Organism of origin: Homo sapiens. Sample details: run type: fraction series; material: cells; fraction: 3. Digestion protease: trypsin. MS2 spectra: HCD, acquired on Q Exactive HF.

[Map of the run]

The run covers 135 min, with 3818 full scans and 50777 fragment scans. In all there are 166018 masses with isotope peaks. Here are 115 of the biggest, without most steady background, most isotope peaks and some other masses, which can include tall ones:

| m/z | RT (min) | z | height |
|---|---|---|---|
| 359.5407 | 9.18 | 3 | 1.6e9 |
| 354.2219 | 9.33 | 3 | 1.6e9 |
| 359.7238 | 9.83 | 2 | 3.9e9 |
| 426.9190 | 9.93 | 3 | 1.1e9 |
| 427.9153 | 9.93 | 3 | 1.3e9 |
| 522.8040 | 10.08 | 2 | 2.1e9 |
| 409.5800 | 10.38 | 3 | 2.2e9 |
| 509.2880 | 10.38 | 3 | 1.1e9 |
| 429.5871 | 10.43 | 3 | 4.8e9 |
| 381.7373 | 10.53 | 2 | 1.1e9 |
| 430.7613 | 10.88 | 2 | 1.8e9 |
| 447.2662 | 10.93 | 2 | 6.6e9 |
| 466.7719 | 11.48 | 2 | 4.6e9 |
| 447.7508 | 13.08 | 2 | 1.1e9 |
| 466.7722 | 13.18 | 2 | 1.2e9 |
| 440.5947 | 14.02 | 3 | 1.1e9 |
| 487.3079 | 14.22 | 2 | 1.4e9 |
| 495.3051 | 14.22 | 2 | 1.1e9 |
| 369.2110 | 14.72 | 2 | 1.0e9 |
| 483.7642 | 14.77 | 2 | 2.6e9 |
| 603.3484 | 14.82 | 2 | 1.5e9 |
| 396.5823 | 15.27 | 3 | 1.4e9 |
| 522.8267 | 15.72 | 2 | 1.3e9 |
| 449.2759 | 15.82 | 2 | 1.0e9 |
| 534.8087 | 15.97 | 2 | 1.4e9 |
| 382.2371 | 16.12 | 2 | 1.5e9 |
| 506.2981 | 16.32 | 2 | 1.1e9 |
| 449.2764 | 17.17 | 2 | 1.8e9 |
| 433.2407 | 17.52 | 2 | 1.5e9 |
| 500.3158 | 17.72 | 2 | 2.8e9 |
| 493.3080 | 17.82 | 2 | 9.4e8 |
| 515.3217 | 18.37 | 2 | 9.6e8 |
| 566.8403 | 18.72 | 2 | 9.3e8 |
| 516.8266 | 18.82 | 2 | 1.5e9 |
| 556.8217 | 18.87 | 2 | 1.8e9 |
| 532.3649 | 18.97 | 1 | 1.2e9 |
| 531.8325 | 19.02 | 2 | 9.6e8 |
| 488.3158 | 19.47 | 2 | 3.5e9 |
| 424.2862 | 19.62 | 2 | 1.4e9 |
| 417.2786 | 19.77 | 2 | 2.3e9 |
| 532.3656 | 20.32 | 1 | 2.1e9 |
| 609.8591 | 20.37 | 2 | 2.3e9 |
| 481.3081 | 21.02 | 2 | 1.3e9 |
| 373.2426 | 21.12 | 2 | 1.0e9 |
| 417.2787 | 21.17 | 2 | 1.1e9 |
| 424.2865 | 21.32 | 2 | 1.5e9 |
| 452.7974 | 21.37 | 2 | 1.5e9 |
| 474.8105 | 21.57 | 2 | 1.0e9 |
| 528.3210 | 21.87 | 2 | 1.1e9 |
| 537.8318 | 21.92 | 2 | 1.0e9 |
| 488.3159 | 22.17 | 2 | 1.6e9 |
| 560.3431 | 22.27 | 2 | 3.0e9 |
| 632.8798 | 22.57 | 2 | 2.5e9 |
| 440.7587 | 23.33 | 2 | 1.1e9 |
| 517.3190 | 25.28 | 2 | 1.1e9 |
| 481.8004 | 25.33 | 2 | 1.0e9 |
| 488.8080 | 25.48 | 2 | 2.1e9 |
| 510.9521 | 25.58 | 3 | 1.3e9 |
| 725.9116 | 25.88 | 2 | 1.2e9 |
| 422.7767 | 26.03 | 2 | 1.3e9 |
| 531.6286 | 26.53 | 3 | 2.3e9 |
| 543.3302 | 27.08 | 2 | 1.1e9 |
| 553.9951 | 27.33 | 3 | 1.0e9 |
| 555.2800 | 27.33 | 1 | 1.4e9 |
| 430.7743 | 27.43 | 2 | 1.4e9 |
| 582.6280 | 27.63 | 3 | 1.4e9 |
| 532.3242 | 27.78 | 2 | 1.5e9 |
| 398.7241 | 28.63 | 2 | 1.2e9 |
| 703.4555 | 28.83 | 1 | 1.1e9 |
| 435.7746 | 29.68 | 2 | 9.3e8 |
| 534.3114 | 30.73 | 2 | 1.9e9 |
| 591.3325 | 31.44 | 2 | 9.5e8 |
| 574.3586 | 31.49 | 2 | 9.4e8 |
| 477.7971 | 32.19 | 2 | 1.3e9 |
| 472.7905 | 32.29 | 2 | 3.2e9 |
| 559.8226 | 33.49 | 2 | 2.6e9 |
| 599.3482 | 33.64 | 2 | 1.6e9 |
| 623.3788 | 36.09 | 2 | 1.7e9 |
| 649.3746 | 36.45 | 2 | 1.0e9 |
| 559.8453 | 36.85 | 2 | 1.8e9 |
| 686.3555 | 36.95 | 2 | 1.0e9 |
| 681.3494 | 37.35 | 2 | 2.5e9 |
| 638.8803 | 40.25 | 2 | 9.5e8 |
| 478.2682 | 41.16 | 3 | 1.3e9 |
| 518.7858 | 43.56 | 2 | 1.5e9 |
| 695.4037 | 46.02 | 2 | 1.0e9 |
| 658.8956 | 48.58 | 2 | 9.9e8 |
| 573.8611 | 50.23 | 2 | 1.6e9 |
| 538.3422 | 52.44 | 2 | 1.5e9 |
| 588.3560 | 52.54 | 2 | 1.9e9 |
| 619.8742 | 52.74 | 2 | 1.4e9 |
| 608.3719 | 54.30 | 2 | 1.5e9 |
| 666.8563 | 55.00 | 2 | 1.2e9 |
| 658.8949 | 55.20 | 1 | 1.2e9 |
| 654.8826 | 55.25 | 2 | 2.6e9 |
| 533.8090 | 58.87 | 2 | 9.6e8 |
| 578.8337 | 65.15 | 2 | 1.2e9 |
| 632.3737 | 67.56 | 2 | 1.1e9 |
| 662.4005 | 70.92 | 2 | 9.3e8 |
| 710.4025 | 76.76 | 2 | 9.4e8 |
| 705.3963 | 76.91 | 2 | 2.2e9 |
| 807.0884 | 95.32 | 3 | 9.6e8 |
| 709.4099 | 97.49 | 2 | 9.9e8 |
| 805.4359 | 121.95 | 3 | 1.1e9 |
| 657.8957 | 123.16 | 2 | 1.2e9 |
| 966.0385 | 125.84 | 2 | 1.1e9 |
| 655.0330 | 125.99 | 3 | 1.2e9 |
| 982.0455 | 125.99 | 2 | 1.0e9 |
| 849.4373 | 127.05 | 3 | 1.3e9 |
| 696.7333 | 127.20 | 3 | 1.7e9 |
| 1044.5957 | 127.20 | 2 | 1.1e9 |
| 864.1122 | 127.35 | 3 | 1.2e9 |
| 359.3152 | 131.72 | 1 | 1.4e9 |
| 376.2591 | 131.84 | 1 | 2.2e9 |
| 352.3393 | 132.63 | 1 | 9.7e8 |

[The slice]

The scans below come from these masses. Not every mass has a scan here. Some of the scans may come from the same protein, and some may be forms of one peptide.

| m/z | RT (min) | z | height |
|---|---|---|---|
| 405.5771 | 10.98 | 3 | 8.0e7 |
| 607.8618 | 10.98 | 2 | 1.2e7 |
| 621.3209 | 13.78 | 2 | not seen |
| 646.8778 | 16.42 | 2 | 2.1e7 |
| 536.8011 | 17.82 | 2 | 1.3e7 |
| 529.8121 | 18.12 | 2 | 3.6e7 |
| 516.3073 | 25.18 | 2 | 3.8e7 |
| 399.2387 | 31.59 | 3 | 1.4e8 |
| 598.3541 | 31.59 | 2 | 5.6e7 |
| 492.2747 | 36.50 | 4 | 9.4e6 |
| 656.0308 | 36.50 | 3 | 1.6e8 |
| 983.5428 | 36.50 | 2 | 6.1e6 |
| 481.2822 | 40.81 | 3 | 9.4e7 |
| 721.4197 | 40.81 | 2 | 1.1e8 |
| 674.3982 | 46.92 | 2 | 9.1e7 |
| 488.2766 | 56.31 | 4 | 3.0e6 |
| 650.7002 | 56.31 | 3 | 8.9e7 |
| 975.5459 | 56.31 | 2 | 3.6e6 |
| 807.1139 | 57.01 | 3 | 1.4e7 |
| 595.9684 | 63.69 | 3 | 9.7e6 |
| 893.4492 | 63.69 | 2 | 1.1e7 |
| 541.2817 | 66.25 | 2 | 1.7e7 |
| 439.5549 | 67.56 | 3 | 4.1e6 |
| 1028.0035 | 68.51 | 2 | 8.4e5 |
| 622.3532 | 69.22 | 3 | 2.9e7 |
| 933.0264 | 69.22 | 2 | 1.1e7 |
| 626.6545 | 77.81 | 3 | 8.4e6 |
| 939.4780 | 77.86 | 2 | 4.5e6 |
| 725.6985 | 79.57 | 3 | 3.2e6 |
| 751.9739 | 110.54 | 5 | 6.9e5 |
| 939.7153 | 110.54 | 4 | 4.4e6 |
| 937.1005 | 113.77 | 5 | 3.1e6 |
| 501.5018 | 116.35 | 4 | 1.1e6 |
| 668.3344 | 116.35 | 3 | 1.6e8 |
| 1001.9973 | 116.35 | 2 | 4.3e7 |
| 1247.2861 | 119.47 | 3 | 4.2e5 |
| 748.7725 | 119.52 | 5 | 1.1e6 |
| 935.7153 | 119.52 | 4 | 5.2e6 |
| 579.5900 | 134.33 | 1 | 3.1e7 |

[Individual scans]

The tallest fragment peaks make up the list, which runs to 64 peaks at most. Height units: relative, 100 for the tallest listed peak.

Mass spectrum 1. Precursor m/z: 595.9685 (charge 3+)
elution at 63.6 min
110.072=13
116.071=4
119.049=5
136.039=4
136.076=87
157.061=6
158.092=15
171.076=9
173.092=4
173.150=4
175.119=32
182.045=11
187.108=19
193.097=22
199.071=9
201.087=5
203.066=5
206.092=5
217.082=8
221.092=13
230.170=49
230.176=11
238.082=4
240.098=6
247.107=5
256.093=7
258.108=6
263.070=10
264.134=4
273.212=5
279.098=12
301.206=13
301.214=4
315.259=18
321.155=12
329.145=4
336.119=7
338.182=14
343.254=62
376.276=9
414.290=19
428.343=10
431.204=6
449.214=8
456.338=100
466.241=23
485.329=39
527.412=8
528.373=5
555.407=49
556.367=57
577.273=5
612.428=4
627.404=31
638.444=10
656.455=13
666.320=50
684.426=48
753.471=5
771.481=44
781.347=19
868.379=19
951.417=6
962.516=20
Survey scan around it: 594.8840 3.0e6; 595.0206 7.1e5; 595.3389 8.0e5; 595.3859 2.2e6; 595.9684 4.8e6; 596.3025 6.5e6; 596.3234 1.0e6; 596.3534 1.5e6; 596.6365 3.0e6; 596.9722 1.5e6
Identified fragments: 456.338 = b2, 136.076 = imm. Y, 343.254 = b1, 666.320 = y5, 230.170 = whole tag, 555.407 = b3, 771.481 = b5, 175.119 = y1, 466.241 = y3, 868.379 = y7, 781.347 = y6, 315.259 = a1, 158.092 = y1-NH3, 338.182 = y2, 656.455 = b4, 321.155 = y2-NH3, 263.070 = internal DM[Oxidation], 638.444 = b4-H2O, 428.343 = a2, 199.071 = internal TD-H2O, 449.214 = y3-NH3, 527.412 = a3, 217.082 = internal TD, 951.417 = y8-CH4SO, 258.108 = internal EQ, 240.098 = internal EQ-H2O, 201.087 = internal AE, 203.066 = internal SD, 753.471 = b5-H2O, 577.273 = y4-H2O, 329.145 = internal AEQ, 173.092 = internal AE-CO
Peptide candidates: {"[TMT6plex]-LLVTDM[Oxidation]SDAEQYR": "confident"}
Protein: Histone acetyltransferase type B catalytic subunit (HAT1, O14929)

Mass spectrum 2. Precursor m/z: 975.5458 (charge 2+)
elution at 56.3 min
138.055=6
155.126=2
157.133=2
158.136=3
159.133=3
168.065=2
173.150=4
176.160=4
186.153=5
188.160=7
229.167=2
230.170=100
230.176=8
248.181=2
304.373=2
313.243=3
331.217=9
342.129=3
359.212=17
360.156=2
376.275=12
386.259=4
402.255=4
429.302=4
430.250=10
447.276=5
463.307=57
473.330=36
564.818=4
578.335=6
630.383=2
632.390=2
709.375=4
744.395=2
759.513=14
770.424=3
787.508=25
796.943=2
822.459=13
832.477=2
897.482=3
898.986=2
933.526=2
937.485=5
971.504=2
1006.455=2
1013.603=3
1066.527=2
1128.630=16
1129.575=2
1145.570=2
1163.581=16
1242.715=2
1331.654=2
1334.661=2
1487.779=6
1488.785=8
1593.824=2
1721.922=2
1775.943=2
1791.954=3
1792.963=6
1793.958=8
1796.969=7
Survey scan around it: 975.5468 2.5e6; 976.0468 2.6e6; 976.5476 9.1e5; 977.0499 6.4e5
Identified fragments: 230.170 = whole tag, 463.307 = y2, 787.508 = b3, 359.212 = b1, 1163.581 = y8, 1128.630 = b6, 759.513 = a3, 822.459 = y5, 376.275 = y1, 430.250 = b2, 331.217 = a1, 1488.785 = b9 M+1, 578.335 = y3, 1487.779 = b9, 937.485 = y6, 564.818 = b6++, 709.375 = y4, 402.255 = a2, 429.302 = internal AK[TMT6plex], 1013.603 = b5, 342.129 = internal PED, 744.395 = b9++, 1145.570 = y8-H2O, 360.156 = internal DLM, 1066.527 = y7
Peptide candidates: {"[TMT6plex]-EAK[TMT6plex]PEDLMDSK[TMT6plex]": "confident"}
Protein: Vesicle-associated membrane protein-associated protein B/C (VAPB, O95292)

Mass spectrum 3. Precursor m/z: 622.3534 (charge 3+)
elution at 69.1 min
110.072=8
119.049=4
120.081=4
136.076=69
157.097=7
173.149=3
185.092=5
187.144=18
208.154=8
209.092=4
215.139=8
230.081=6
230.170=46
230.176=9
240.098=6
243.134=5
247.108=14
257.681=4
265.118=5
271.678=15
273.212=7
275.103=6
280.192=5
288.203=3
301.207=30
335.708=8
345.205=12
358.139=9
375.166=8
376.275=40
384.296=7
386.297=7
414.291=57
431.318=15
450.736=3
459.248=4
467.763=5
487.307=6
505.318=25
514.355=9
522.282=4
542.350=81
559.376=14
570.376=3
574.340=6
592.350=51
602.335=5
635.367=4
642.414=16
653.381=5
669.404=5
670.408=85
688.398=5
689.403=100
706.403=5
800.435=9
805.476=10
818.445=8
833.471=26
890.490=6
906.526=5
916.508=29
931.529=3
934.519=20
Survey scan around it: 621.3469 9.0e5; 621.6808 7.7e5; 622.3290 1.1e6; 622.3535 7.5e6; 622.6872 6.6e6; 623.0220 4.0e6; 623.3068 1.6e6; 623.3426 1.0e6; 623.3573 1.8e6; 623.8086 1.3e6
Identified fragments: 689.403 = y4, 670.408 = b4, 542.350 = b3, 136.076 = imm. Y, 414.291 = b2, 592.350 = y3, 230.170 = whole tag, 376.275 = y1, 301.207 = b1, 916.508 = b6-H2O, 833.471 = b5, 505.318 = y2, 934.519 = b6, 187.144 = internal TL-CO, 642.414 = a4, 247.108 = internal YT-H2O, 345.205 = y4++, 805.476 = a5, 800.435 = y5-H2O, 514.355 = a3, 215.139 = internal TL, 818.445 = y5, 386.297 = a2, 273.212 = a1, 157.097 = internal PS-CO, 487.307 = y2-H2O, 574.340 = y3-H2O, 185.092 = internal PS, 243.134 = internal LE, 906.526 = a6, 265.118 = internal YT, 653.381 = b4-NH3, 522.282 = y11+++, 931.529 = y6
Peptide candidates: {"[TMT6plex]-ALQQYTLEPSEK[TMT6plex]": "confident"}
Protein: Coatomer subunit gamma-1 (COPG1, Q9Y678)

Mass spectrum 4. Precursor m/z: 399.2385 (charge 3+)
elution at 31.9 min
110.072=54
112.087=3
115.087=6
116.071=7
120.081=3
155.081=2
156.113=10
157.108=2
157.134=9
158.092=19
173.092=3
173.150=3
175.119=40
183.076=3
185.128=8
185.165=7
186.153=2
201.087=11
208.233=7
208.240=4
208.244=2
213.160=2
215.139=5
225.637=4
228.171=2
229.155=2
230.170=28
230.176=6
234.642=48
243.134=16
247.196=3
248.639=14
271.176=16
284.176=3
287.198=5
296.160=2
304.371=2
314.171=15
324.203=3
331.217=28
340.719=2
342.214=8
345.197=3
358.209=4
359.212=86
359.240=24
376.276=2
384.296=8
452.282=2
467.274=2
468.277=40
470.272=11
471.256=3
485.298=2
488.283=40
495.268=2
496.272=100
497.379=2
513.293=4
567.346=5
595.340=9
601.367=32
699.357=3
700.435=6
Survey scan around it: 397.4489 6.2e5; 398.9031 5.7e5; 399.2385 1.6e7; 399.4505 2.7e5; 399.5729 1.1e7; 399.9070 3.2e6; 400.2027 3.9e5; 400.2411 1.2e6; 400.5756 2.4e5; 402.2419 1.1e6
Identified fragments: 496.272 = b2, 359.212 = b1, 110.072 = imm. H, 175.119 = y1, 468.277 = a2, 488.283 = y4, 601.367 = y5, 331.217 = a1, 230.170 = whole tag, 359.240 = y3, 158.092 = y1-NH3, 271.176 = y2-NH3, 243.134 = internal IE, 314.171 = internal IEA, 248.639 = b2++, 201.087 = internal EA, 470.272 = y4-H2O, 595.340 = b3, 157.134 = internal AL-CO, 185.128 = internal AL, 342.214 = y3-NH3, 185.165 = internal VI-CO, 700.435 = y6, 567.346 = a3, 215.139 = internal IE-CO, 173.092 = internal EA-CO, 183.076 = internal EA-H2O, 471.256 = y4-NH3, 112.087 = imm. R-NH3, 213.160 = internal VI, 157.108 = y1-H2O, 296.160 = internal IEA-H2O
Peptide candidates: {"[TMT6plex]-EHVIEALR": "confident"}
Protein: Large ribosomal subunit protein uL16 (RPL10, P27635) (or a close relative)

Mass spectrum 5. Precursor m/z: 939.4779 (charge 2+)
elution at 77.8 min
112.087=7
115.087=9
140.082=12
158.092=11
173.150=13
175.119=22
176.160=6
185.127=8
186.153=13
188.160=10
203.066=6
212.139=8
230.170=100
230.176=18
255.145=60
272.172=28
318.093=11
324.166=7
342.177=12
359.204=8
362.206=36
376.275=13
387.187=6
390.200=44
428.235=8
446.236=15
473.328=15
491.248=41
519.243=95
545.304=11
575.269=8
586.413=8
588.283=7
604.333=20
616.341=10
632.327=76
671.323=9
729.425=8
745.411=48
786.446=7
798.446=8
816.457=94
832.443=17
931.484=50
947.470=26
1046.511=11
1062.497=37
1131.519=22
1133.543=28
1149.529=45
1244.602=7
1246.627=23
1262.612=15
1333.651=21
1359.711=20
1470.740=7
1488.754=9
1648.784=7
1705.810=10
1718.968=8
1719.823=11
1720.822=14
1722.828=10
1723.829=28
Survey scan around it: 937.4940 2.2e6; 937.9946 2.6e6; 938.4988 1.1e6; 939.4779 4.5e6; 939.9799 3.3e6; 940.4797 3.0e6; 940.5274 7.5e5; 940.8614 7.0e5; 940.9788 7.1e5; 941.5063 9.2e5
Identified fragments: 230.170 = whole tag, 519.243 = b2, 816.457 = y8, 632.327 = b3, 255.145 = y2-NH3, 931.484 = y9, 745.411 = b4, 1149.529 = b8, 390.200 = b1, 491.248 = a2, 1062.497 = b7, 362.206 = a1, 272.172 = y2, 1133.543 = y11, 947.470 = b6, 1246.627 = y12, 175.119 = y1, 1131.519 = b8-H2O, 1333.651 = b10, 1359.711 = y13, 604.333 = a3, 832.443 = b5, 446.236 = y4, 1262.612 = b9, 342.177 = y3-NH3, 158.092 = y1-NH3, 1046.511 = y10, 545.304 = y5, 318.093 = internal SDD, 616.341 = y6, 1488.754 = y14, 729.425 = y7, 359.204 = y3, 798.446 = y8-H2O, 185.127 = internal LA, 112.087 = imm. R-NH3, 1244.602 = b9-H2O, 1470.740 = y14-H2O, 387.187 = internal DSLA, 203.066 = internal SD
Peptide candidates: {"[TMT6plex]-C[Carbamidomethyl]ELLSDDSLAVSSPR": "confident"}
Protein: Acylamino-acid-releasing enzyme (APEH, P13798)

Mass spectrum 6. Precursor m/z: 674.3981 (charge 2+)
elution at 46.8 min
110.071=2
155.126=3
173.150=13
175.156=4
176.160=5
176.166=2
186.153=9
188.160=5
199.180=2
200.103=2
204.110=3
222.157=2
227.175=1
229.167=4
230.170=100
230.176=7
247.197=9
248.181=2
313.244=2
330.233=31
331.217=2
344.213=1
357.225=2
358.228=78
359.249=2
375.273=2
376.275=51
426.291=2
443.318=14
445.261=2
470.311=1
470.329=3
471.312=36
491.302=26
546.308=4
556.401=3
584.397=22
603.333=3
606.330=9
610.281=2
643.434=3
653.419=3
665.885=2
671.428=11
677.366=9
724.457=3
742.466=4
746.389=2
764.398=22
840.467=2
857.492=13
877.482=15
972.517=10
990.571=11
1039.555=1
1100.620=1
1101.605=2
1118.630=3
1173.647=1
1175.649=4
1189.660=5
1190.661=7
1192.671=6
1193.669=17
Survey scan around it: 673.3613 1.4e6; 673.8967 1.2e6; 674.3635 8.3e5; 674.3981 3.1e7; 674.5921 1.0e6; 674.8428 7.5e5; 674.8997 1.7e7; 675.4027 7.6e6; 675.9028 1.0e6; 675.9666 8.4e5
Identified fragments: 230.170 = whole tag, 358.228 = b1, 376.275 = y1, 471.312 = b2, 330.233 = a1, 491.302 = y2, 584.397 = b3, 764.398 = y5, 877.482 = y6, 443.318 = a2, 857.492 = b6, 671.428 = b4, 990.571 = y7, 972.517 = b7, 606.330 = y3, 677.366 = y4, 742.466 = b5, 556.401 = a3, 643.434 = a4, 724.457 = b5-H2O, 653.419 = b4-H2O, 665.885 = precursor-NH3++, 359.249 = y1-NH3, 746.389 = y5-H2O, 840.467 = b6-NH3, 199.180 = internal IL-CO, 227.175 = internal IL
Peptide candidates: {"[TMT6plex]-QILSADDK[TMT6plex]": "confident"}
Protein: Serine-threonine kinase receptor-associated protein (STRAP, Q9Y3F4)

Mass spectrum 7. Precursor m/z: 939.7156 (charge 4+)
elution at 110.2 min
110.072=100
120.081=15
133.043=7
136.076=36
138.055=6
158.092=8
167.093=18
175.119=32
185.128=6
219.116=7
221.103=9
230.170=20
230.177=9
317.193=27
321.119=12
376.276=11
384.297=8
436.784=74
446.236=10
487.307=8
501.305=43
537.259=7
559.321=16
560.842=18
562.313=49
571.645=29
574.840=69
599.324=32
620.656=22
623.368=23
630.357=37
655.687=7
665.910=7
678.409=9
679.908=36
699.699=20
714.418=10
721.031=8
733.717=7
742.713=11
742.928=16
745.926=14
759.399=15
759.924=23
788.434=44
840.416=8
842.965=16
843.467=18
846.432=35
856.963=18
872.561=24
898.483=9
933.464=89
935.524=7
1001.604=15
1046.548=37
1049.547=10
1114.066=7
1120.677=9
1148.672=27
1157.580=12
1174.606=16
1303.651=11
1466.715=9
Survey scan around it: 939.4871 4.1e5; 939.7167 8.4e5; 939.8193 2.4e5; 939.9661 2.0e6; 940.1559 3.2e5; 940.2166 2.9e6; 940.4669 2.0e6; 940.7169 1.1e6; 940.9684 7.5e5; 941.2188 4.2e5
Identified fragments: 110.072 = imm. H, 933.464 = y9, 436.784 = b4++, 574.840 = b6++, 788.434 = b10++, 501.305 = b5++, 630.357 = y6, 1046.548 = y10, 136.076 = imm. Y, 679.908 = b8++, 846.432 = y8, 175.119 = y1, 571.645 = b11+++, 317.193 = y3, 1148.672 = b6, 872.561 = b4, 623.368 = b7++, 759.924 = b9++, 620.656 = b12+++, 230.170 = whole tag, 856.963 = b11++, 1174.606 = y11, 559.321 = y5, 120.081 = imm. F, 759.399 = y7, 1001.604 = b5, 1157.580 = y11-NH3, 1303.651 = y12, 446.236 = y4, 1466.715 = y13, 1120.677 = a6, 158.092 = y1-NH3, 721.031 = b15+++, 133.043 = imm. C(cam), 185.128 = internal AL
Peptide candidates: {"[TMT6plex]-AK[TMT6plex]VDEFPLC[Carbamidomethyl]GHM[Oxidation]VSDEYEQLSSEALEAAR": "confident"}
Protein: Large ribosomal subunit protein uL16 (RPL10, P27635)

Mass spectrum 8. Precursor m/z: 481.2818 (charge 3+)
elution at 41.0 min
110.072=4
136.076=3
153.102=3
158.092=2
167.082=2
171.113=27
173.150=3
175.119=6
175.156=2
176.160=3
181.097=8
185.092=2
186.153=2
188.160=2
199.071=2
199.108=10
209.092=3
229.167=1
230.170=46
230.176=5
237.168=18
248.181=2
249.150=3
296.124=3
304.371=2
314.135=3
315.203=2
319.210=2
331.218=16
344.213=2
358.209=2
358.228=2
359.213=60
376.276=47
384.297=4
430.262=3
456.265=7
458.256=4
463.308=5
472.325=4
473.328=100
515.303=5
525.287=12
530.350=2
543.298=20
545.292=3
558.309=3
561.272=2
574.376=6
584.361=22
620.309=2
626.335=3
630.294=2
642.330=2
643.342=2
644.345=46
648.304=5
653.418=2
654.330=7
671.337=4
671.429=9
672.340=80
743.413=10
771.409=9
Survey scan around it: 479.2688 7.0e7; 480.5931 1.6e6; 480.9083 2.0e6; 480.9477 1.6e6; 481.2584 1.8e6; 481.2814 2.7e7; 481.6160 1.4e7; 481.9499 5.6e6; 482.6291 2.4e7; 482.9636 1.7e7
Identified fragments: 473.328 = y2, 672.340 = b4, 359.213 = b1, 376.276 = y1, 644.345 = a4, 230.170 = whole tag, 171.113 = internal PT-CO, 543.298 = b3, 237.168 = y2++, 331.218 = a1, 525.287 = b3-H2O, 199.108 = internal PT, 743.413 = a5, 671.429 = y4, 771.409 = b5, 181.097 = internal PT-H2O, 456.265 = b2, 654.330 = b4-H2O, 574.376 = y3, 515.303 = a3, 296.124 = internal PSE-H2O, 314.135 = internal PSE, 167.082 = internal PS-H2O, 185.092 = internal PS, 653.418 = y4-H2O
Peptide candidates: {"[TMT6plex]-EPSEVPTPK[TMT6plex]": "confident"}
Protein: High mobility group protein HMG-I/HMG-Y (HMGA1, P17096)

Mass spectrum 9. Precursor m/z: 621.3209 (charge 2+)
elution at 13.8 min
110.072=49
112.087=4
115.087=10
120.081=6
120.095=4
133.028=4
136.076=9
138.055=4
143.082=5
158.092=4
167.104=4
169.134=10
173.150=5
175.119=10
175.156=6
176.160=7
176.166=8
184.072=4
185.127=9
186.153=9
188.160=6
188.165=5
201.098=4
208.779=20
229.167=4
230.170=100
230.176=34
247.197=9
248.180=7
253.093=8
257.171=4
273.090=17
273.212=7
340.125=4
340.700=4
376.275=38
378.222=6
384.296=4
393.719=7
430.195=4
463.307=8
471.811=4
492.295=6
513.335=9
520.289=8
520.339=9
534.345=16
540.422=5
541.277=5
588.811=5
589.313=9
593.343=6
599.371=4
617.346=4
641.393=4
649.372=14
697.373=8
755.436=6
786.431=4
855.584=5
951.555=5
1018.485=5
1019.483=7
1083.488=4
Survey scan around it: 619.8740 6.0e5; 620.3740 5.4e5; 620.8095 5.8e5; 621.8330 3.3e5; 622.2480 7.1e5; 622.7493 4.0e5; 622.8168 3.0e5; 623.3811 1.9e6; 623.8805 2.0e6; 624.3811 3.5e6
Identified fragments: -
Peptide candidates: no confident match

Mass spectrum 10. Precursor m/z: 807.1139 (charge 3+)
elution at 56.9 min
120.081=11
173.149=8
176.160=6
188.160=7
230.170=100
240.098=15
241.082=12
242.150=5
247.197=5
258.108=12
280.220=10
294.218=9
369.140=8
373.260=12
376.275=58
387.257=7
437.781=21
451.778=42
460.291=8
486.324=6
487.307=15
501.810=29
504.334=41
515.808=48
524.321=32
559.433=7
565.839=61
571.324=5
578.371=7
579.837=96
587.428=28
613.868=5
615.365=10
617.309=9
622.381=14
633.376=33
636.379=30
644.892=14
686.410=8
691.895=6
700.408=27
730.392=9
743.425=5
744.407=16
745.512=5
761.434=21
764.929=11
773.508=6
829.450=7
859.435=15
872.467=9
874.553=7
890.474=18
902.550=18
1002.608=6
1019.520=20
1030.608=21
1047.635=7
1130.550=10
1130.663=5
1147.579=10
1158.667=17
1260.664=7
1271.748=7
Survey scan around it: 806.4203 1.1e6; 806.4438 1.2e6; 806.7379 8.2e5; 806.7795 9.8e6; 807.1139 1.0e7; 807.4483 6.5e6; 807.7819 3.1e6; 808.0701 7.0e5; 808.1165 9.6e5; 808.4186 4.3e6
Identified fragments: -
Peptide candidates: none found

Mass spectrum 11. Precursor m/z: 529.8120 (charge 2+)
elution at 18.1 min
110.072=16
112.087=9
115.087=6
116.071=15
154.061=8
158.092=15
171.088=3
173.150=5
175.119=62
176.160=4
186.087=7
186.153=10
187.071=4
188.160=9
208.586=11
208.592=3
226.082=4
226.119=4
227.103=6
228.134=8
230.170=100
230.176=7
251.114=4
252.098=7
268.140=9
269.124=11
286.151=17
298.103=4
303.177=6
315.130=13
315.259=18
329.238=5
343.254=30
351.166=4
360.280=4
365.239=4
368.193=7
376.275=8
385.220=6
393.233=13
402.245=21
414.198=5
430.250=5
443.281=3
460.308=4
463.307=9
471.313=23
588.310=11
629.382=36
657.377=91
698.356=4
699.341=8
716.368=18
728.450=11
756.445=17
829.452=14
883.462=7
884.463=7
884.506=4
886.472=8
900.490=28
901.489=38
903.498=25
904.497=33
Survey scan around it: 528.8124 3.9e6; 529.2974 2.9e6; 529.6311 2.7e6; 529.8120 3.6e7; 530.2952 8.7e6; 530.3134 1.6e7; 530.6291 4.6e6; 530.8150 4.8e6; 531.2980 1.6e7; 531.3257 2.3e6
Identified fragments: 230.170 = whole tag, 657.377 = b4, 175.119 = y1, 629.382 = a4, 343.254 = b1, 471.313 = b2, 402.245 = y3, 315.259 = a1, 716.368 = y6, 286.151 = y2-NH3, 756.445 = b5, 158.092 = y1-NH3, 315.130 = internal QGE, 588.310 = y5, 728.450 = a5, 112.087 = imm. R-NH3, 699.341 = y6-NH3, 385.220 = y3-NH3, 303.177 = y2, 414.198 = internal QGEV, 884.506 = b6, 698.356 = y6-H2O
Peptide candidates: {"[TMT6plex]-LQGEVQR": "confident"}
Protein: Vesicle-associated membrane protein-associated protein B/C (VAPB, O95292)

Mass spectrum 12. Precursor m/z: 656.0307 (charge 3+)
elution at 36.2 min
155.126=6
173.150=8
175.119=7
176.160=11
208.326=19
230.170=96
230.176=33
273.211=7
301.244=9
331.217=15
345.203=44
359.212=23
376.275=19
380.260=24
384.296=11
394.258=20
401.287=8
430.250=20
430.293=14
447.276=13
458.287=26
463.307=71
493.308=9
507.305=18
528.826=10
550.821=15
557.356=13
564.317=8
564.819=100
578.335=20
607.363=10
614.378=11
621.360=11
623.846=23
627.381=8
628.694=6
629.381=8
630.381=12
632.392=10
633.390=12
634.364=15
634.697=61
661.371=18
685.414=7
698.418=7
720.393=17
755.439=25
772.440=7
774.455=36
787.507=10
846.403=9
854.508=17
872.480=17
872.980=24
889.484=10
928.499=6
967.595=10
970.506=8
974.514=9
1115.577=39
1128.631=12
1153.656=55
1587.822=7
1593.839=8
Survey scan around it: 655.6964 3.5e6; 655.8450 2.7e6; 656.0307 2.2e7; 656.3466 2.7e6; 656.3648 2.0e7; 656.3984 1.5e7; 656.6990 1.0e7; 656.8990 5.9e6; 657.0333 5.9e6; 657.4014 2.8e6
Relative to scan 2, the neutral mass is about 15.99 Da heavier. The peaks in common include that scan's b1, b2, b3, b6, b6++, y1, y2 and y3.
Identified fragments: 564.819 = b6++, 230.170 = whole tag, 463.307 = y2, 634.697 = precursor-CH4SO+++, 1115.577 = y8-CH4SO, 774.455 = y5-CH4SO, 359.212 = b1, 394.258 = b3++, 430.250 = b2, 578.335 = y3, 376.275 = y1, 507.305 = b5++, 661.371 = y4-CH4SO, 331.217 = a1, 1128.631 = b6, 621.360 = b7++, 787.507 = b3, 889.484 = y6-CH4SO
Peptide candidates: {"[TMT6plex]-EAK[TMT6plex]PEDLM[Oxidation]DSK[TMT6plex]": "fairly confident"}
Protein: Vesicle-associated membrane protein-associated protein B/C (VAPB, O95292)

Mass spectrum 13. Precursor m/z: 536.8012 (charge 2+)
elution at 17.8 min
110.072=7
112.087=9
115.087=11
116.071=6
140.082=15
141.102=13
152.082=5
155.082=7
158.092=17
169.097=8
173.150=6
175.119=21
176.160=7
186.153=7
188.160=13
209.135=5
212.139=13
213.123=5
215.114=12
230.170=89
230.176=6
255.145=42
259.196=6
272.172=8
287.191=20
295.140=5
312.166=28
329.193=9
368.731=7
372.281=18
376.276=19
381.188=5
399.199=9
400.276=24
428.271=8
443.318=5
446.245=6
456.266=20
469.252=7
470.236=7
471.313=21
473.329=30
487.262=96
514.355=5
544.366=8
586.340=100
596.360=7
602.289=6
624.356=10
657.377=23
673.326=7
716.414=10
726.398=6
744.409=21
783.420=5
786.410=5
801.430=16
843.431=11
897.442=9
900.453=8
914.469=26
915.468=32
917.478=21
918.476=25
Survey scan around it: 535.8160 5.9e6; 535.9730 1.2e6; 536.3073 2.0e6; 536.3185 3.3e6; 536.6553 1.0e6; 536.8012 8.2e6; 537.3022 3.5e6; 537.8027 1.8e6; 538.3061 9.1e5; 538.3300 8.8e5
Identified fragments: 586.340 = b4, 487.262 = y5, 230.170 = whole tag, 255.145 = y2-NH3, 312.166 = y3-NH3, 400.276 = b2, 657.377 = b5, 175.119 = y1, 744.409 = b6, 471.313 = b3, 287.191 = b1, 372.281 = a2, 158.092 = y1-NH3, 801.430 = b7, 716.414 = a6, 329.193 = y3, 112.087 = imm. R-NH3, 399.199 = y4-NH3, 272.172 = y2, 673.326 = y7, 155.082 = internal GP, 469.252 = y5-H2O, 470.236 = y5-NH3, 726.398 = b6-H2O, 602.289 = y6, 259.196 = a1, 786.410 = y8, 443.318 = a3, 783.420 = b7-H2O
Peptide candidates: {"[TMT6plex]-GLADASGPR": "confident"}
Protein: Solute carrier family 26 member 6 (SLC26A6, Q9BXS9)

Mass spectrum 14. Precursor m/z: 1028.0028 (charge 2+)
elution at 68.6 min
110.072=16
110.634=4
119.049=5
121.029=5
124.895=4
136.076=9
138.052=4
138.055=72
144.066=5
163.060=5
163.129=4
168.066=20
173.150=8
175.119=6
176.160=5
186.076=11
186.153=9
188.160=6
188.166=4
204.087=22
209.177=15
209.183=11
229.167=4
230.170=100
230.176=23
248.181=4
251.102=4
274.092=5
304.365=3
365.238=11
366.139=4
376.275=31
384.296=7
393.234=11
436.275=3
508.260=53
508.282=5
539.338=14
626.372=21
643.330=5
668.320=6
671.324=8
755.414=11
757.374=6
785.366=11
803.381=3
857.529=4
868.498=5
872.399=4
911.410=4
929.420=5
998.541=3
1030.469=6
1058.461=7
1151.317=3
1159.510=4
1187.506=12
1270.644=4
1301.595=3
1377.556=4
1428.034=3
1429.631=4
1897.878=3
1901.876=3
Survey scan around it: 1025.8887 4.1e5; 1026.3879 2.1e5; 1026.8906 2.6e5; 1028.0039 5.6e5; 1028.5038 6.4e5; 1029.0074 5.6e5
Identified fragments: 230.170 = whole tag, 508.260 = b2, 376.275 = y1, 626.372 = y3, 539.338 = y2, 1187.506 = b8, 393.234 = b1, 785.366 = b4, 755.414 = y4, 365.238 = a1, 136.076 = imm. Y, 671.324 = b3, 1058.461 = b7, 757.374 = a4, 1030.469 = a7, 643.330 = a3, 929.420 = b6, 868.498 = y5, 1159.510 = a8, 911.410 = b6-H2O, 1429.631 = b10, 1270.644 = y9, 872.399 = b5
Peptide candidates: {"[TMT6plex]-YDYNSGEELESYK[TMT6plex]": "confident"}
Protein: Serine-threonine kinase receptor-associated protein (STRAP, Q9Y3F4)

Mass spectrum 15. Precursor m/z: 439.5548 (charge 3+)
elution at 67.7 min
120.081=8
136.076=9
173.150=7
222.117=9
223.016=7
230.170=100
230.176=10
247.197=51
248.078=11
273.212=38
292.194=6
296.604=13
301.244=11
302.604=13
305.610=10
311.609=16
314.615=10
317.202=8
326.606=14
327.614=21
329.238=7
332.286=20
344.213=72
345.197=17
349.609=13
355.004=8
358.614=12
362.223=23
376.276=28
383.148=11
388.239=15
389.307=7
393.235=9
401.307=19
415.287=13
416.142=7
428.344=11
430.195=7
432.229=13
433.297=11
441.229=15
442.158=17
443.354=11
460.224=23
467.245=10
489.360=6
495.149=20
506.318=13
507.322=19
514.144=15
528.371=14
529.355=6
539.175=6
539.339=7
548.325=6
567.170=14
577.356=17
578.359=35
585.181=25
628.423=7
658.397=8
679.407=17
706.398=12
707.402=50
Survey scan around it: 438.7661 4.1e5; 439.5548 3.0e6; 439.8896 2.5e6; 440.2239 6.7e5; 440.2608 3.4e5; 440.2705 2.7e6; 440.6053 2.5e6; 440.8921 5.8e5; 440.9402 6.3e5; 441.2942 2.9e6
Identified fragments: -
Peptide candidates: no reliable match

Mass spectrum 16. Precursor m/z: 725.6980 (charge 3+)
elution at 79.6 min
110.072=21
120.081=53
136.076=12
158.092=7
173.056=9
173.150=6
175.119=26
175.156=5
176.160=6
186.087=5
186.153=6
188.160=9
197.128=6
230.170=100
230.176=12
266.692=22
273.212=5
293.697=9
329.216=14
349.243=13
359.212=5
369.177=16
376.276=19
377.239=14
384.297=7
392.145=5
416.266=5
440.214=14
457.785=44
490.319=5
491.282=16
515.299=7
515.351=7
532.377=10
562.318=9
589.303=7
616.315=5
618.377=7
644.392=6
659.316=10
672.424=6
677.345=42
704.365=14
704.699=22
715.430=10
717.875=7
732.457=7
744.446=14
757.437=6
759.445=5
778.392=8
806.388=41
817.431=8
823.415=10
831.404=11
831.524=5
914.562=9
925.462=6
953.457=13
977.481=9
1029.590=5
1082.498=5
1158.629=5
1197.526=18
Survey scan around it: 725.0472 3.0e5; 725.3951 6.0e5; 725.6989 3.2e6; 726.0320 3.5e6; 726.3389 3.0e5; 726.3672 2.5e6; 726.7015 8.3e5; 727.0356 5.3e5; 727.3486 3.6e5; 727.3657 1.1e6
Identified fragments: 230.170 = whole tag, 120.081 = imm. F, 677.345 = b4, 806.388 = b5, 175.119 = y1, 704.699 = precursor-CH4SO+++ M+1, 266.692 = y2++, 1197.526 = b8, 491.282 = b2, 704.365 = precursor-CH4SO+++, 377.239 = b1, 349.243 = a1, 953.457 = b6, 715.430 = y4-NH3, 532.377 = y2, 914.562 = y6-CH4SO, 562.318 = b3, 778.392 = a5, 158.092 = y1-NH3, 515.351 = y2-NH3, 732.457 = y4, 925.462 = a6, 644.392 = y3-NH3, 1029.590 = y7-CH4SO, 1082.498 = b7, 831.524 = y5, 1158.629 = y8-CH4SO, 392.145 = internal DEF, 416.266 = y5++
Peptide candidates: {"[TMT6plex]-FNADEFEDM[Oxidation]VAEK[TMT6plex]R": "confident"}
Protein: Large ribosomal subunit protein uL16 (RPL10, P27635)

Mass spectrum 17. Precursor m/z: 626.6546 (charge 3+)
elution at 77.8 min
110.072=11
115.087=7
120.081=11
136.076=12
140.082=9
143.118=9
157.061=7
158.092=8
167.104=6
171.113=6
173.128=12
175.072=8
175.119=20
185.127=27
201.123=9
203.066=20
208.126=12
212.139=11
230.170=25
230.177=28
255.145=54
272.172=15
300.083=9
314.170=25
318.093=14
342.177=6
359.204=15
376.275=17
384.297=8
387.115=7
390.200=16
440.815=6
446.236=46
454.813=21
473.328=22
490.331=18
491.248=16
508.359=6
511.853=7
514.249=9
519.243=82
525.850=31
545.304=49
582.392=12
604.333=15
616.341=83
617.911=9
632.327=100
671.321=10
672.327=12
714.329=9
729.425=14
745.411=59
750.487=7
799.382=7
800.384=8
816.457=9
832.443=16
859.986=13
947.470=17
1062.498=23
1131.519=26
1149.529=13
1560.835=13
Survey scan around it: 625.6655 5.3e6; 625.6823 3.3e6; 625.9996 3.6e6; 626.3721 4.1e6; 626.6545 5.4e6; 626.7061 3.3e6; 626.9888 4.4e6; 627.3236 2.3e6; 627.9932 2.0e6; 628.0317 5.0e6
The same neutral mass as scan 5, at another charge and at about the same time. Recurring here: scan 5's y1, y2, y3, y4, y5, y6, y7 and y8.
Identified fragments: 632.327 = b3, 616.341 = y6, 519.243 = b2, 745.411 = b4, 255.145 = y2-NH3, 545.304 = y5, 446.236 = y4, 185.127 = internal LA, 1131.519 = b8-H2O, 230.170 = whole tag, 1062.498 = b7, 203.066 = internal SD, 175.119 = y1, 947.470 = b6, 390.200 = b1, 832.443 = b5, 491.248 = a2, 272.172 = y2, 359.204 = y3, 604.333 = a3, 318.093 = internal SDD, 729.425 = y7, 1149.529 = b8, 173.128 = internal LS-CO, 143.118 = internal AV-CO, 201.123 = internal LS, 300.083 = internal SDD-H2O, 816.457 = y8, 158.092 = y1-NH3, 175.072 = internal SS, 157.061 = internal SS-H2O, 342.177 = y3-NH3, 171.113 = internal AV
Peptide candidates: {"[TMT6plex]-C[Carbamidomethyl]ELLSDDSLAVSSPR": "confident"}
Protein: Acylamino-acid-releasing enzyme (APEH, P13798)

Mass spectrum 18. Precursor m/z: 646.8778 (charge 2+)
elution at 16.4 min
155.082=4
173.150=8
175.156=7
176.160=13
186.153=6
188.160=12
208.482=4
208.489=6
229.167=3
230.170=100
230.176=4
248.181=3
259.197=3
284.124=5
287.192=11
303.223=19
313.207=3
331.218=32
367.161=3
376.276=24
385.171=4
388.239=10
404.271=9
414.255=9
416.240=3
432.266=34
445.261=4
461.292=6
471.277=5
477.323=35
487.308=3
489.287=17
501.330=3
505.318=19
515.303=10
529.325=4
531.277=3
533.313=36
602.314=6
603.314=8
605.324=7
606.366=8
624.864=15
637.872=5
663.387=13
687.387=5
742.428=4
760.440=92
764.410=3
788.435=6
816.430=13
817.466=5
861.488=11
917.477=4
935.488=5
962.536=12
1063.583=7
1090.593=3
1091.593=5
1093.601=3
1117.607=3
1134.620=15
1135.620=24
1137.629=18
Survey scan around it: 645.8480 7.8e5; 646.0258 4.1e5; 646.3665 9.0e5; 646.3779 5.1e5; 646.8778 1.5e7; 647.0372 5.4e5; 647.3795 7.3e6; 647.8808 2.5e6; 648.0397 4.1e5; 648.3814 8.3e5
Identified fragments: 230.170 = whole tag, 760.440 = y5, 533.313 = b3, 477.323 = y2, 432.266 = b2, 331.218 = b1, 376.276 = y1, 303.223 = a1, 505.318 = a3, 816.430 = b6, 663.387 = y4, 962.536 = y7, 861.488 = y6, 515.303 = b3-H2O, 404.271 = a2, 414.255 = b2-H2O, 606.366 = y3, 788.435 = a6, 687.387 = b5, 637.872 = precursor-H2O++, 284.124 = internal PGE, 742.428 = y5-H2O, 385.171 = internal TPGE, 155.082 = internal PG, 917.477 = b7
Peptide candidates: {"[TMT6plex]-TTTPGETK[TMT6plex]": "confident"}
Protein: Armadillo repeat-containing protein 1 (ARMC1, Q9NVT9)

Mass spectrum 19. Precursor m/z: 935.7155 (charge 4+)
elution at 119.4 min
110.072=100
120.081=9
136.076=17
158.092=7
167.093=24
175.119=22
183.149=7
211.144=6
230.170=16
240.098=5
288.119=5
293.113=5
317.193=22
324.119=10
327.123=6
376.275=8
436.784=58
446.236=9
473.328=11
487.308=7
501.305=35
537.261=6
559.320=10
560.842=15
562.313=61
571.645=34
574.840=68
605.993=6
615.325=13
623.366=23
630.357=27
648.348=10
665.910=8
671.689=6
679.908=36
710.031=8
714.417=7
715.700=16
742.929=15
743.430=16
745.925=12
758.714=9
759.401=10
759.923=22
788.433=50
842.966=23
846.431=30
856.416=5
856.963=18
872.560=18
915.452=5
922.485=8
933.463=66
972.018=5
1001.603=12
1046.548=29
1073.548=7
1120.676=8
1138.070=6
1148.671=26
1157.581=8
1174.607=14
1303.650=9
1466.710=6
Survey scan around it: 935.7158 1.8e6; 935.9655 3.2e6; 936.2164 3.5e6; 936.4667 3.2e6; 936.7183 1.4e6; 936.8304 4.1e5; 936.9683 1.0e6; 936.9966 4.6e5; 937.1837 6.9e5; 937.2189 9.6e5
Relative to scan 7, this peptide measures about 16.00 Da lighter. The peaks in common include that scan's y6, y7, y8, y9, y10, y11, y12 and y13. Shifted by that mass, divided by the ion's charge: scan 7's b12+++ to 615.325, b15+++ to 715.700.
Identified fragments: 110.072 = imm. H, 574.840 = b6++, 933.463 = y9, 436.784 = b4++, 788.433 = b10++, 679.908 = b8++, 501.305 = b5++, 571.645 = b11+++, 846.431 = y8, 1046.548 = y10, 630.357 = y6, 1148.671 = b6, 623.366 = b7++, 759.923 = b9++, 175.119 = y1, 317.193 = y3, 856.963 = b11++, 872.560 = b4, 136.076 = imm. Y, 715.700 = b15+++, 230.170 = whole tag, 1174.607 = y11, 615.325 = b12+++, 1001.603 = b5, 648.348 = b13+++, 759.401 = y7, 559.320 = y5, 1303.650 = y12, 758.714 = b16+++, 446.236 = y4, 120.081 = imm. F, 1157.581 = y11-NH3, 922.485 = b12++, 1120.676 = a6, 183.149 = internal PL-CO, 158.092 = y1-NH3, 1466.710 = y13, 211.144 = internal PL, 915.452 = y9-H2O, 293.113 = internal EY, 972.018 = b13++, 288.119 = internal SEA
Peptide candidates: {"[TMT6plex]-AK[TMT6plex]VDEFPLC[Carbamidomethyl]GHMVSDEYEQLSSEALEAAR": "confident"}
Protein: Large ribosomal subunit protein uL16 (RPL10, P27635)

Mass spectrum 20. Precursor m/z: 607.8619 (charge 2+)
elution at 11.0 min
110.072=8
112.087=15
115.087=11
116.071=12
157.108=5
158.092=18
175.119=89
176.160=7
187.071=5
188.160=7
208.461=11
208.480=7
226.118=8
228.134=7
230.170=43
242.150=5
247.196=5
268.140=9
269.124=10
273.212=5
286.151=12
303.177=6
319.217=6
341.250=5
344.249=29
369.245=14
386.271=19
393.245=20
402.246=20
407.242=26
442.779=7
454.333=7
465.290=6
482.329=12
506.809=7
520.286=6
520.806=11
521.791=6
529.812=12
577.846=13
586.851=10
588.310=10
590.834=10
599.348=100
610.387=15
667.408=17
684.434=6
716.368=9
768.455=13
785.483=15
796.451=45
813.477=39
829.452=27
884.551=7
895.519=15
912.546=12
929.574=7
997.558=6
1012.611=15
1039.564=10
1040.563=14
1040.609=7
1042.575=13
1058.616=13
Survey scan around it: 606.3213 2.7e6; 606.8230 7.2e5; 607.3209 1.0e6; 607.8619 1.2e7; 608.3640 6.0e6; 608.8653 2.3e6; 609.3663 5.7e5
Relative to scan 11, the neutral mass is about 156.10 Da heavier. The peaks in common include scan 11's y1, y2, y3, y5 and y6. Moved by the same mass: that scan's b4 to 813.477 (b5 here), b5 to 912.546 (b6 here), b6 to 1040.609 (b7 here).
Identified fragments: 599.348 = precursor-NH3++, 175.119 = y1, 796.451 = b5-NH3, 230.170 = whole tag, 813.477 = b5, 829.452 = y7, 407.242 = b5++, 402.246 = y3, 386.271 = b1, 158.092 = y1-NH3, 667.408 = b4-NH3, 1012.611 = a7, 895.519 = b6-NH3, 112.087 = imm. R-NH3, 610.387 = b3-NH3, 785.483 = a5, 286.151 = y2-NH3, 482.329 = b2-NH3, 912.546 = b6, 520.806 = b7++, 588.310 = y5, 716.368 = y6, 884.551 = a6, 1040.609 = b7, 228.134 = internal VQ, 303.177 = y2, 684.434 = b4, 242.150 = internal LQ, 157.108 = y1-H2O, 187.071 = internal GE
Peptide candidates: {"[TMT6plex]-RLQGEVQR": "confident"}
Protein: Vesicle-associated membrane protein-associated protein B/C (VAPB, O95292)

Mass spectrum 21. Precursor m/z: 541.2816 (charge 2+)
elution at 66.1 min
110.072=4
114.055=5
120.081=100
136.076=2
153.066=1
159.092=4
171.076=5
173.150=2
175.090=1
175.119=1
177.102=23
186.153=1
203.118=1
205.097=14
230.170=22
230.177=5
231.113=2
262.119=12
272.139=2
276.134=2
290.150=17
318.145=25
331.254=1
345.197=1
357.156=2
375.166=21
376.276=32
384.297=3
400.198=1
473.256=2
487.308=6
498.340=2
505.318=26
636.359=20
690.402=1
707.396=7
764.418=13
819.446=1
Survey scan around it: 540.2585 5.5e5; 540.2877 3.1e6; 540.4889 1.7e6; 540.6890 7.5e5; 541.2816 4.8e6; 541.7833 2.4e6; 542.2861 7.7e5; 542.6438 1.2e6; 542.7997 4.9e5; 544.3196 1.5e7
Identified fragments: 120.081 = imm. F, 376.276 = y1, 505.318 = y2, 318.145 = b3, 177.102 = internal GF-CO, 230.170 = whole tag, 375.166 = b4, 636.359 = y3, 290.150 = a3, 205.097 = internal GF, 764.418 = y5, 262.119 = internal GFG, 707.396 = y4, 487.308 = y2-H2O, 171.076 = b2, 114.055 = b1, 357.156 = b4-H2O, 276.134 = internal FGA, 153.066 = b2-H2O, 345.197 = y4-H2O++
Peptide candidates: {"[Acetyl]-AGFGAMEK[TMT6plex]": "confident"}
Protein: Histone acetyltransferase type B catalytic subunit (HAT1, O14929)

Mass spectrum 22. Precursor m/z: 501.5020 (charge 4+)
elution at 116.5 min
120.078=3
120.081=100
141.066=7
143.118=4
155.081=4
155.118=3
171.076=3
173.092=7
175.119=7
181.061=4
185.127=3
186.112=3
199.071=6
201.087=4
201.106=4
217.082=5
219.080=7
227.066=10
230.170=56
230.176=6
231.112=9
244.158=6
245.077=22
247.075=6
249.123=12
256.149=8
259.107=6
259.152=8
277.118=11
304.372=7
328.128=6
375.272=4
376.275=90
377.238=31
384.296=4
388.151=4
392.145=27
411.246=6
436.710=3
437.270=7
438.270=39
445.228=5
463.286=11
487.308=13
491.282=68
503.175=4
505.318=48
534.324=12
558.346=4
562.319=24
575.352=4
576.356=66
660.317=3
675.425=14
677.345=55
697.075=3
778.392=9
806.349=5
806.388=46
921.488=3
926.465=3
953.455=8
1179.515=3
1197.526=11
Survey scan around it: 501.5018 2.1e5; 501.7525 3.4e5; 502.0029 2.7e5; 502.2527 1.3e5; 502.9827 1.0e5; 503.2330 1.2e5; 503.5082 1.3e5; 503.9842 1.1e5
Compared with scan 16, this peptide measures about 172.09 Da lighter. The peaks in common include scan 16's b1, b2, b3, b4, b5, b6 and b8.
Identified fragments: 120.081 = imm. F, 376.275 = y1, 491.282 = b2, 576.356 = y3, 230.170 = whole tag, 677.345 = b4, 505.318 = y2, 806.388 = b5, 377.238 = b1, 392.145 = internal DEF, 562.319 = b3, 245.077 = internal DE, 675.425 = y4, 487.308 = y2-H2O, 534.324 = a3, 249.123 = internal EF-CO, 1197.526 = b8, 277.118 = internal EF, 463.286 = a2, 227.066 = internal DE-H2O, 778.392 = a5, 953.455 = b6, 219.080 = internal DM-CO, 173.092 = internal AE-CO, 244.158 = y2-H2O++, 259.107 = internal EF-H2O, 247.075 = internal DM, 217.082 = internal DE-CO, 558.346 = y3-H2O, 201.087 = internal AE, 1179.515 = b8-H2O, 921.488 = y6, 660.317 = b4-NH3
Peptide candidates: {"[TMT6plex]-FNADEFEDMVAEK[TMT6plex]": "confident"}
Protein: Large ribosomal subunit protein uL16 (RPL10, P27635)

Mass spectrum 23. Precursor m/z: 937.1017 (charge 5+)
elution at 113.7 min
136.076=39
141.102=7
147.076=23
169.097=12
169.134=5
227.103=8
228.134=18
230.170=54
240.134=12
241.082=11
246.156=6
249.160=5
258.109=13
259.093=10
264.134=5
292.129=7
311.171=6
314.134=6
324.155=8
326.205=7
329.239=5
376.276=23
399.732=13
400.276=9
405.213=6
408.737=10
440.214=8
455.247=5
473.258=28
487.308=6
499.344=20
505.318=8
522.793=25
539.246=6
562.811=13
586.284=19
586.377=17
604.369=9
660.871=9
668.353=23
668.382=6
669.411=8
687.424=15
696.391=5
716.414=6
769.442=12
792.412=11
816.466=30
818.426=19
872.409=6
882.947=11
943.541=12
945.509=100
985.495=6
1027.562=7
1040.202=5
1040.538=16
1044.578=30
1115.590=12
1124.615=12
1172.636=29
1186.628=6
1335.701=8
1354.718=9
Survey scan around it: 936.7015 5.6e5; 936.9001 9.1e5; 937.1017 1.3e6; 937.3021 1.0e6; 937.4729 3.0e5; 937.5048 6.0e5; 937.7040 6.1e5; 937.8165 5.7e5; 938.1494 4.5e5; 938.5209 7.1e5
Identified fragments: 945.509 = b7, 230.170 = whole tag, 136.076 = imm. Y, 816.466 = b6, 1044.578 = b8, 1172.636 = b9, 147.076 = y1, 499.344 = b3, 586.284 = y6, 228.134 = internal VQ, 586.377 = b4, 1040.538 = y26+++ M+1, 687.424 = b5, 258.109 = y2-H2O, 1115.590 = y9, 169.097 = internal PA, 943.541 = y7, 769.442 = internal PAAGDK[TMT6plex], 240.134 = internal PAA, 259.093 = y2-NH3, 400.276 = b2, 1354.718 = y12, 440.214 = internal PAAAE, 324.155 = internal PPE, 227.103 = internal PE, 669.411 = b5-H2O, 1335.701 = b10, 141.102 = internal PA-CO, 292.129 = internal QY, 487.308 = internal EK[TMT6plex], 405.213 = internal QYL, 1186.628 = y10, 314.134 = internal PES, 311.171 = internal PAAA, 539.246 = internal PPESQ, 329.239 = b1, 264.134 = internal QY-CO, 1040.202 = y26+++
Peptide candidates: {"[TMT6plex]-VAVSTEEVQYLIPPESQVEK[TMT6plex]PVAEDEPAAGDK[TMT6plex]PAAAEQ isolated at M+2": "fairly confident"}
Protein: Coiled-coil domain-containing protein 32 (CCDC32, Q9BV29)

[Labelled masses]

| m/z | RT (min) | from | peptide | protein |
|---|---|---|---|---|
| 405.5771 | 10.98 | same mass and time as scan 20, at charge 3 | [TMT6plex]-RLQGEVQR | VAPB |
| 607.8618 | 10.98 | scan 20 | [TMT6plex]-RLQGEVQR | VAPB |
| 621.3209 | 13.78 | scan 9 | unknown | - |
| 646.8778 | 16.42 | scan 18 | [TMT6plex]-TTTPGETK[TMT6plex] | ARMC1 |
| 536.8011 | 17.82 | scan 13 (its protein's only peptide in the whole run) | [TMT6plex]-GLADASGPR | SLC26A6 (rests on one peptide) |
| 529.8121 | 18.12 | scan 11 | [TMT6plex]-LQGEVQR | VAPB |
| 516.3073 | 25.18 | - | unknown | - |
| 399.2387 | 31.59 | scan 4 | [TMT6plex]-EHVIEALR | RPL10 (or a close relative) |
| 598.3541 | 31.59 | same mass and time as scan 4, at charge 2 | [TMT6plex]-EHVIEALR | RPL10 (or a close relative) |
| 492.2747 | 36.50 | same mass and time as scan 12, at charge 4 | [TMT6plex]-EAK[TMT6plex]PEDLM[Oxidation]DSK[TMT6plex] | VAPB |
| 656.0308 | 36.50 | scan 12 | [TMT6plex]-EAK[TMT6plex]PEDLM[Oxidation]DSK[TMT6plex] | VAPB |
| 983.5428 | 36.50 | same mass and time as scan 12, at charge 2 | [TMT6plex]-EAK[TMT6plex]PEDLM[Oxidation]DSK[TMT6plex] | VAPB |
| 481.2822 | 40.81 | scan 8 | [TMT6plex]-EPSEVPTPK[TMT6plex] | HMGA1 |
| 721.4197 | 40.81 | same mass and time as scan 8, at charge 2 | [TMT6plex]-EPSEVPTPK[TMT6plex] | HMGA1 |
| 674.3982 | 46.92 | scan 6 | [TMT6plex]-QILSADDK[TMT6plex] | STRAP |
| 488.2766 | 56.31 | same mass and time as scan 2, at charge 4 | [TMT6plex]-EAK[TMT6plex]PEDLMDSK[TMT6plex] | VAPB |
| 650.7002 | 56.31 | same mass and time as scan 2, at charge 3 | [TMT6plex]-EAK[TMT6plex]PEDLMDSK[TMT6plex] | VAPB |
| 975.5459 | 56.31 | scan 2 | [TMT6plex]-EAK[TMT6plex]PEDLMDSK[TMT6plex] | VAPB |
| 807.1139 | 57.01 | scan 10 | unknown | - |
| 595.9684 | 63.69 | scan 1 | [TMT6plex]-LLVTDM[Oxidation]SDAEQYR | HAT1 |
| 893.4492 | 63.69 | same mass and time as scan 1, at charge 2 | [TMT6plex]-LLVTDM[Oxidation]SDAEQYR | HAT1 |
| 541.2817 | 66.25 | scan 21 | [Acetyl]-AGFGAMEK[TMT6plex] | HAT1 |
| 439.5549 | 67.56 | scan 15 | unknown | - |
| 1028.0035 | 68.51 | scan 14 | [TMT6plex]-YDYNSGEELESYK[TMT6plex] | STRAP |
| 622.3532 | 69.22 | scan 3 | [TMT6plex]-ALQQYTLEPSEK[TMT6plex] | COPG1 |
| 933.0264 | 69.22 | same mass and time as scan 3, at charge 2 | [TMT6plex]-ALQQYTLEPSEK[TMT6plex] | COPG1 |
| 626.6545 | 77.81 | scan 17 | [TMT6plex]-C[Carbamidomethyl]ELLSDDSLAVSSPR | APEH |
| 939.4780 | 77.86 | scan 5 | [TMT6plex]-C[Carbamidomethyl]ELLSDDSLAVSSPR | APEH |
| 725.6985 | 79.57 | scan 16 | [TMT6plex]-FNADEFEDM[Oxidation]VAEK[TMT6plex]R | RPL10 |
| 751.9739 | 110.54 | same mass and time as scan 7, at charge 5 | [TMT6plex]-AK[TMT6plex]VDEFPLC[Carbamidomethyl]GHM[Oxidation]VSDEYEQLSSEALEAAR | RPL10 |
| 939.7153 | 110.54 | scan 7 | [TMT6plex]-AK[TMT6plex]VDEFPLC[Carbamidomethyl]GHM[Oxidation]VSDEYEQLSSEALEAAR | RPL10 |
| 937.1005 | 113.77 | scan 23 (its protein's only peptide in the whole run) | [TMT6plex]-VAVSTEEVQYLIPPESQVEK[TMT6plex]PVAEDEPAAGDK[TMT6plex]PAAAEQ isolated at M+2 | CCDC32 (rests on one peptide) |
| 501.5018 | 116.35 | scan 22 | [TMT6plex]-FNADEFEDMVAEK[TMT6plex] | RPL10 |
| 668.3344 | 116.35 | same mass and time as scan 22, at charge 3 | [TMT6plex]-FNADEFEDMVAEK[TMT6plex] | RPL10 |
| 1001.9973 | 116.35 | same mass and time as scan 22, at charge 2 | [TMT6plex]-FNADEFEDMVAEK[TMT6plex] | RPL10 |
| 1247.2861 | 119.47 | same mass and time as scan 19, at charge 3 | [TMT6plex]-AK[TMT6plex]VDEFPLC[Carbamidomethyl]GHMVSDEYEQLSSEALEAAR | RPL10 |
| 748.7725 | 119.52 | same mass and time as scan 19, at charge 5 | [TMT6plex]-AK[TMT6plex]VDEFPLC[Carbamidomethyl]GHMVSDEYEQLSSEALEAAR | RPL10 |
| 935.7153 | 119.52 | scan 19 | [TMT6plex]-AK[TMT6plex]VDEFPLC[Carbamidomethyl]GHMVSDEYEQLSSEALEAAR | RPL10 |
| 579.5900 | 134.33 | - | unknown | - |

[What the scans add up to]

- Scans 1 and 21: 2 peptides of Histone acetyltransferase type B catalytic subunit (HAT1, O14929). These scans cover residues 2-9 and 337-349 of its 419 residues.
- Scans 2, 11, 12 and 20: 3 peptides of Vesicle-associated membrane protein-associated protein B/C (VAPB, O95292). These scans cover residues 108-118 and 175-182 of its 243 residues.
- Scans 4, 7, 16, 19 and 22: 4 peptides of Large ribosomal subunit protein uL16 (RPL10, P27635). These scans cover residues 41-69, 146-153 and 176-189 of its 214 residues. 1 of the peptides could also come from a close relative.
- Scans 6 and 14: 2 peptides of Serine-threonine kinase receptor-associated protein (STRAP, Q9Y3F4). These scans cover residues 157-164 and 250-262 of its 350 residues.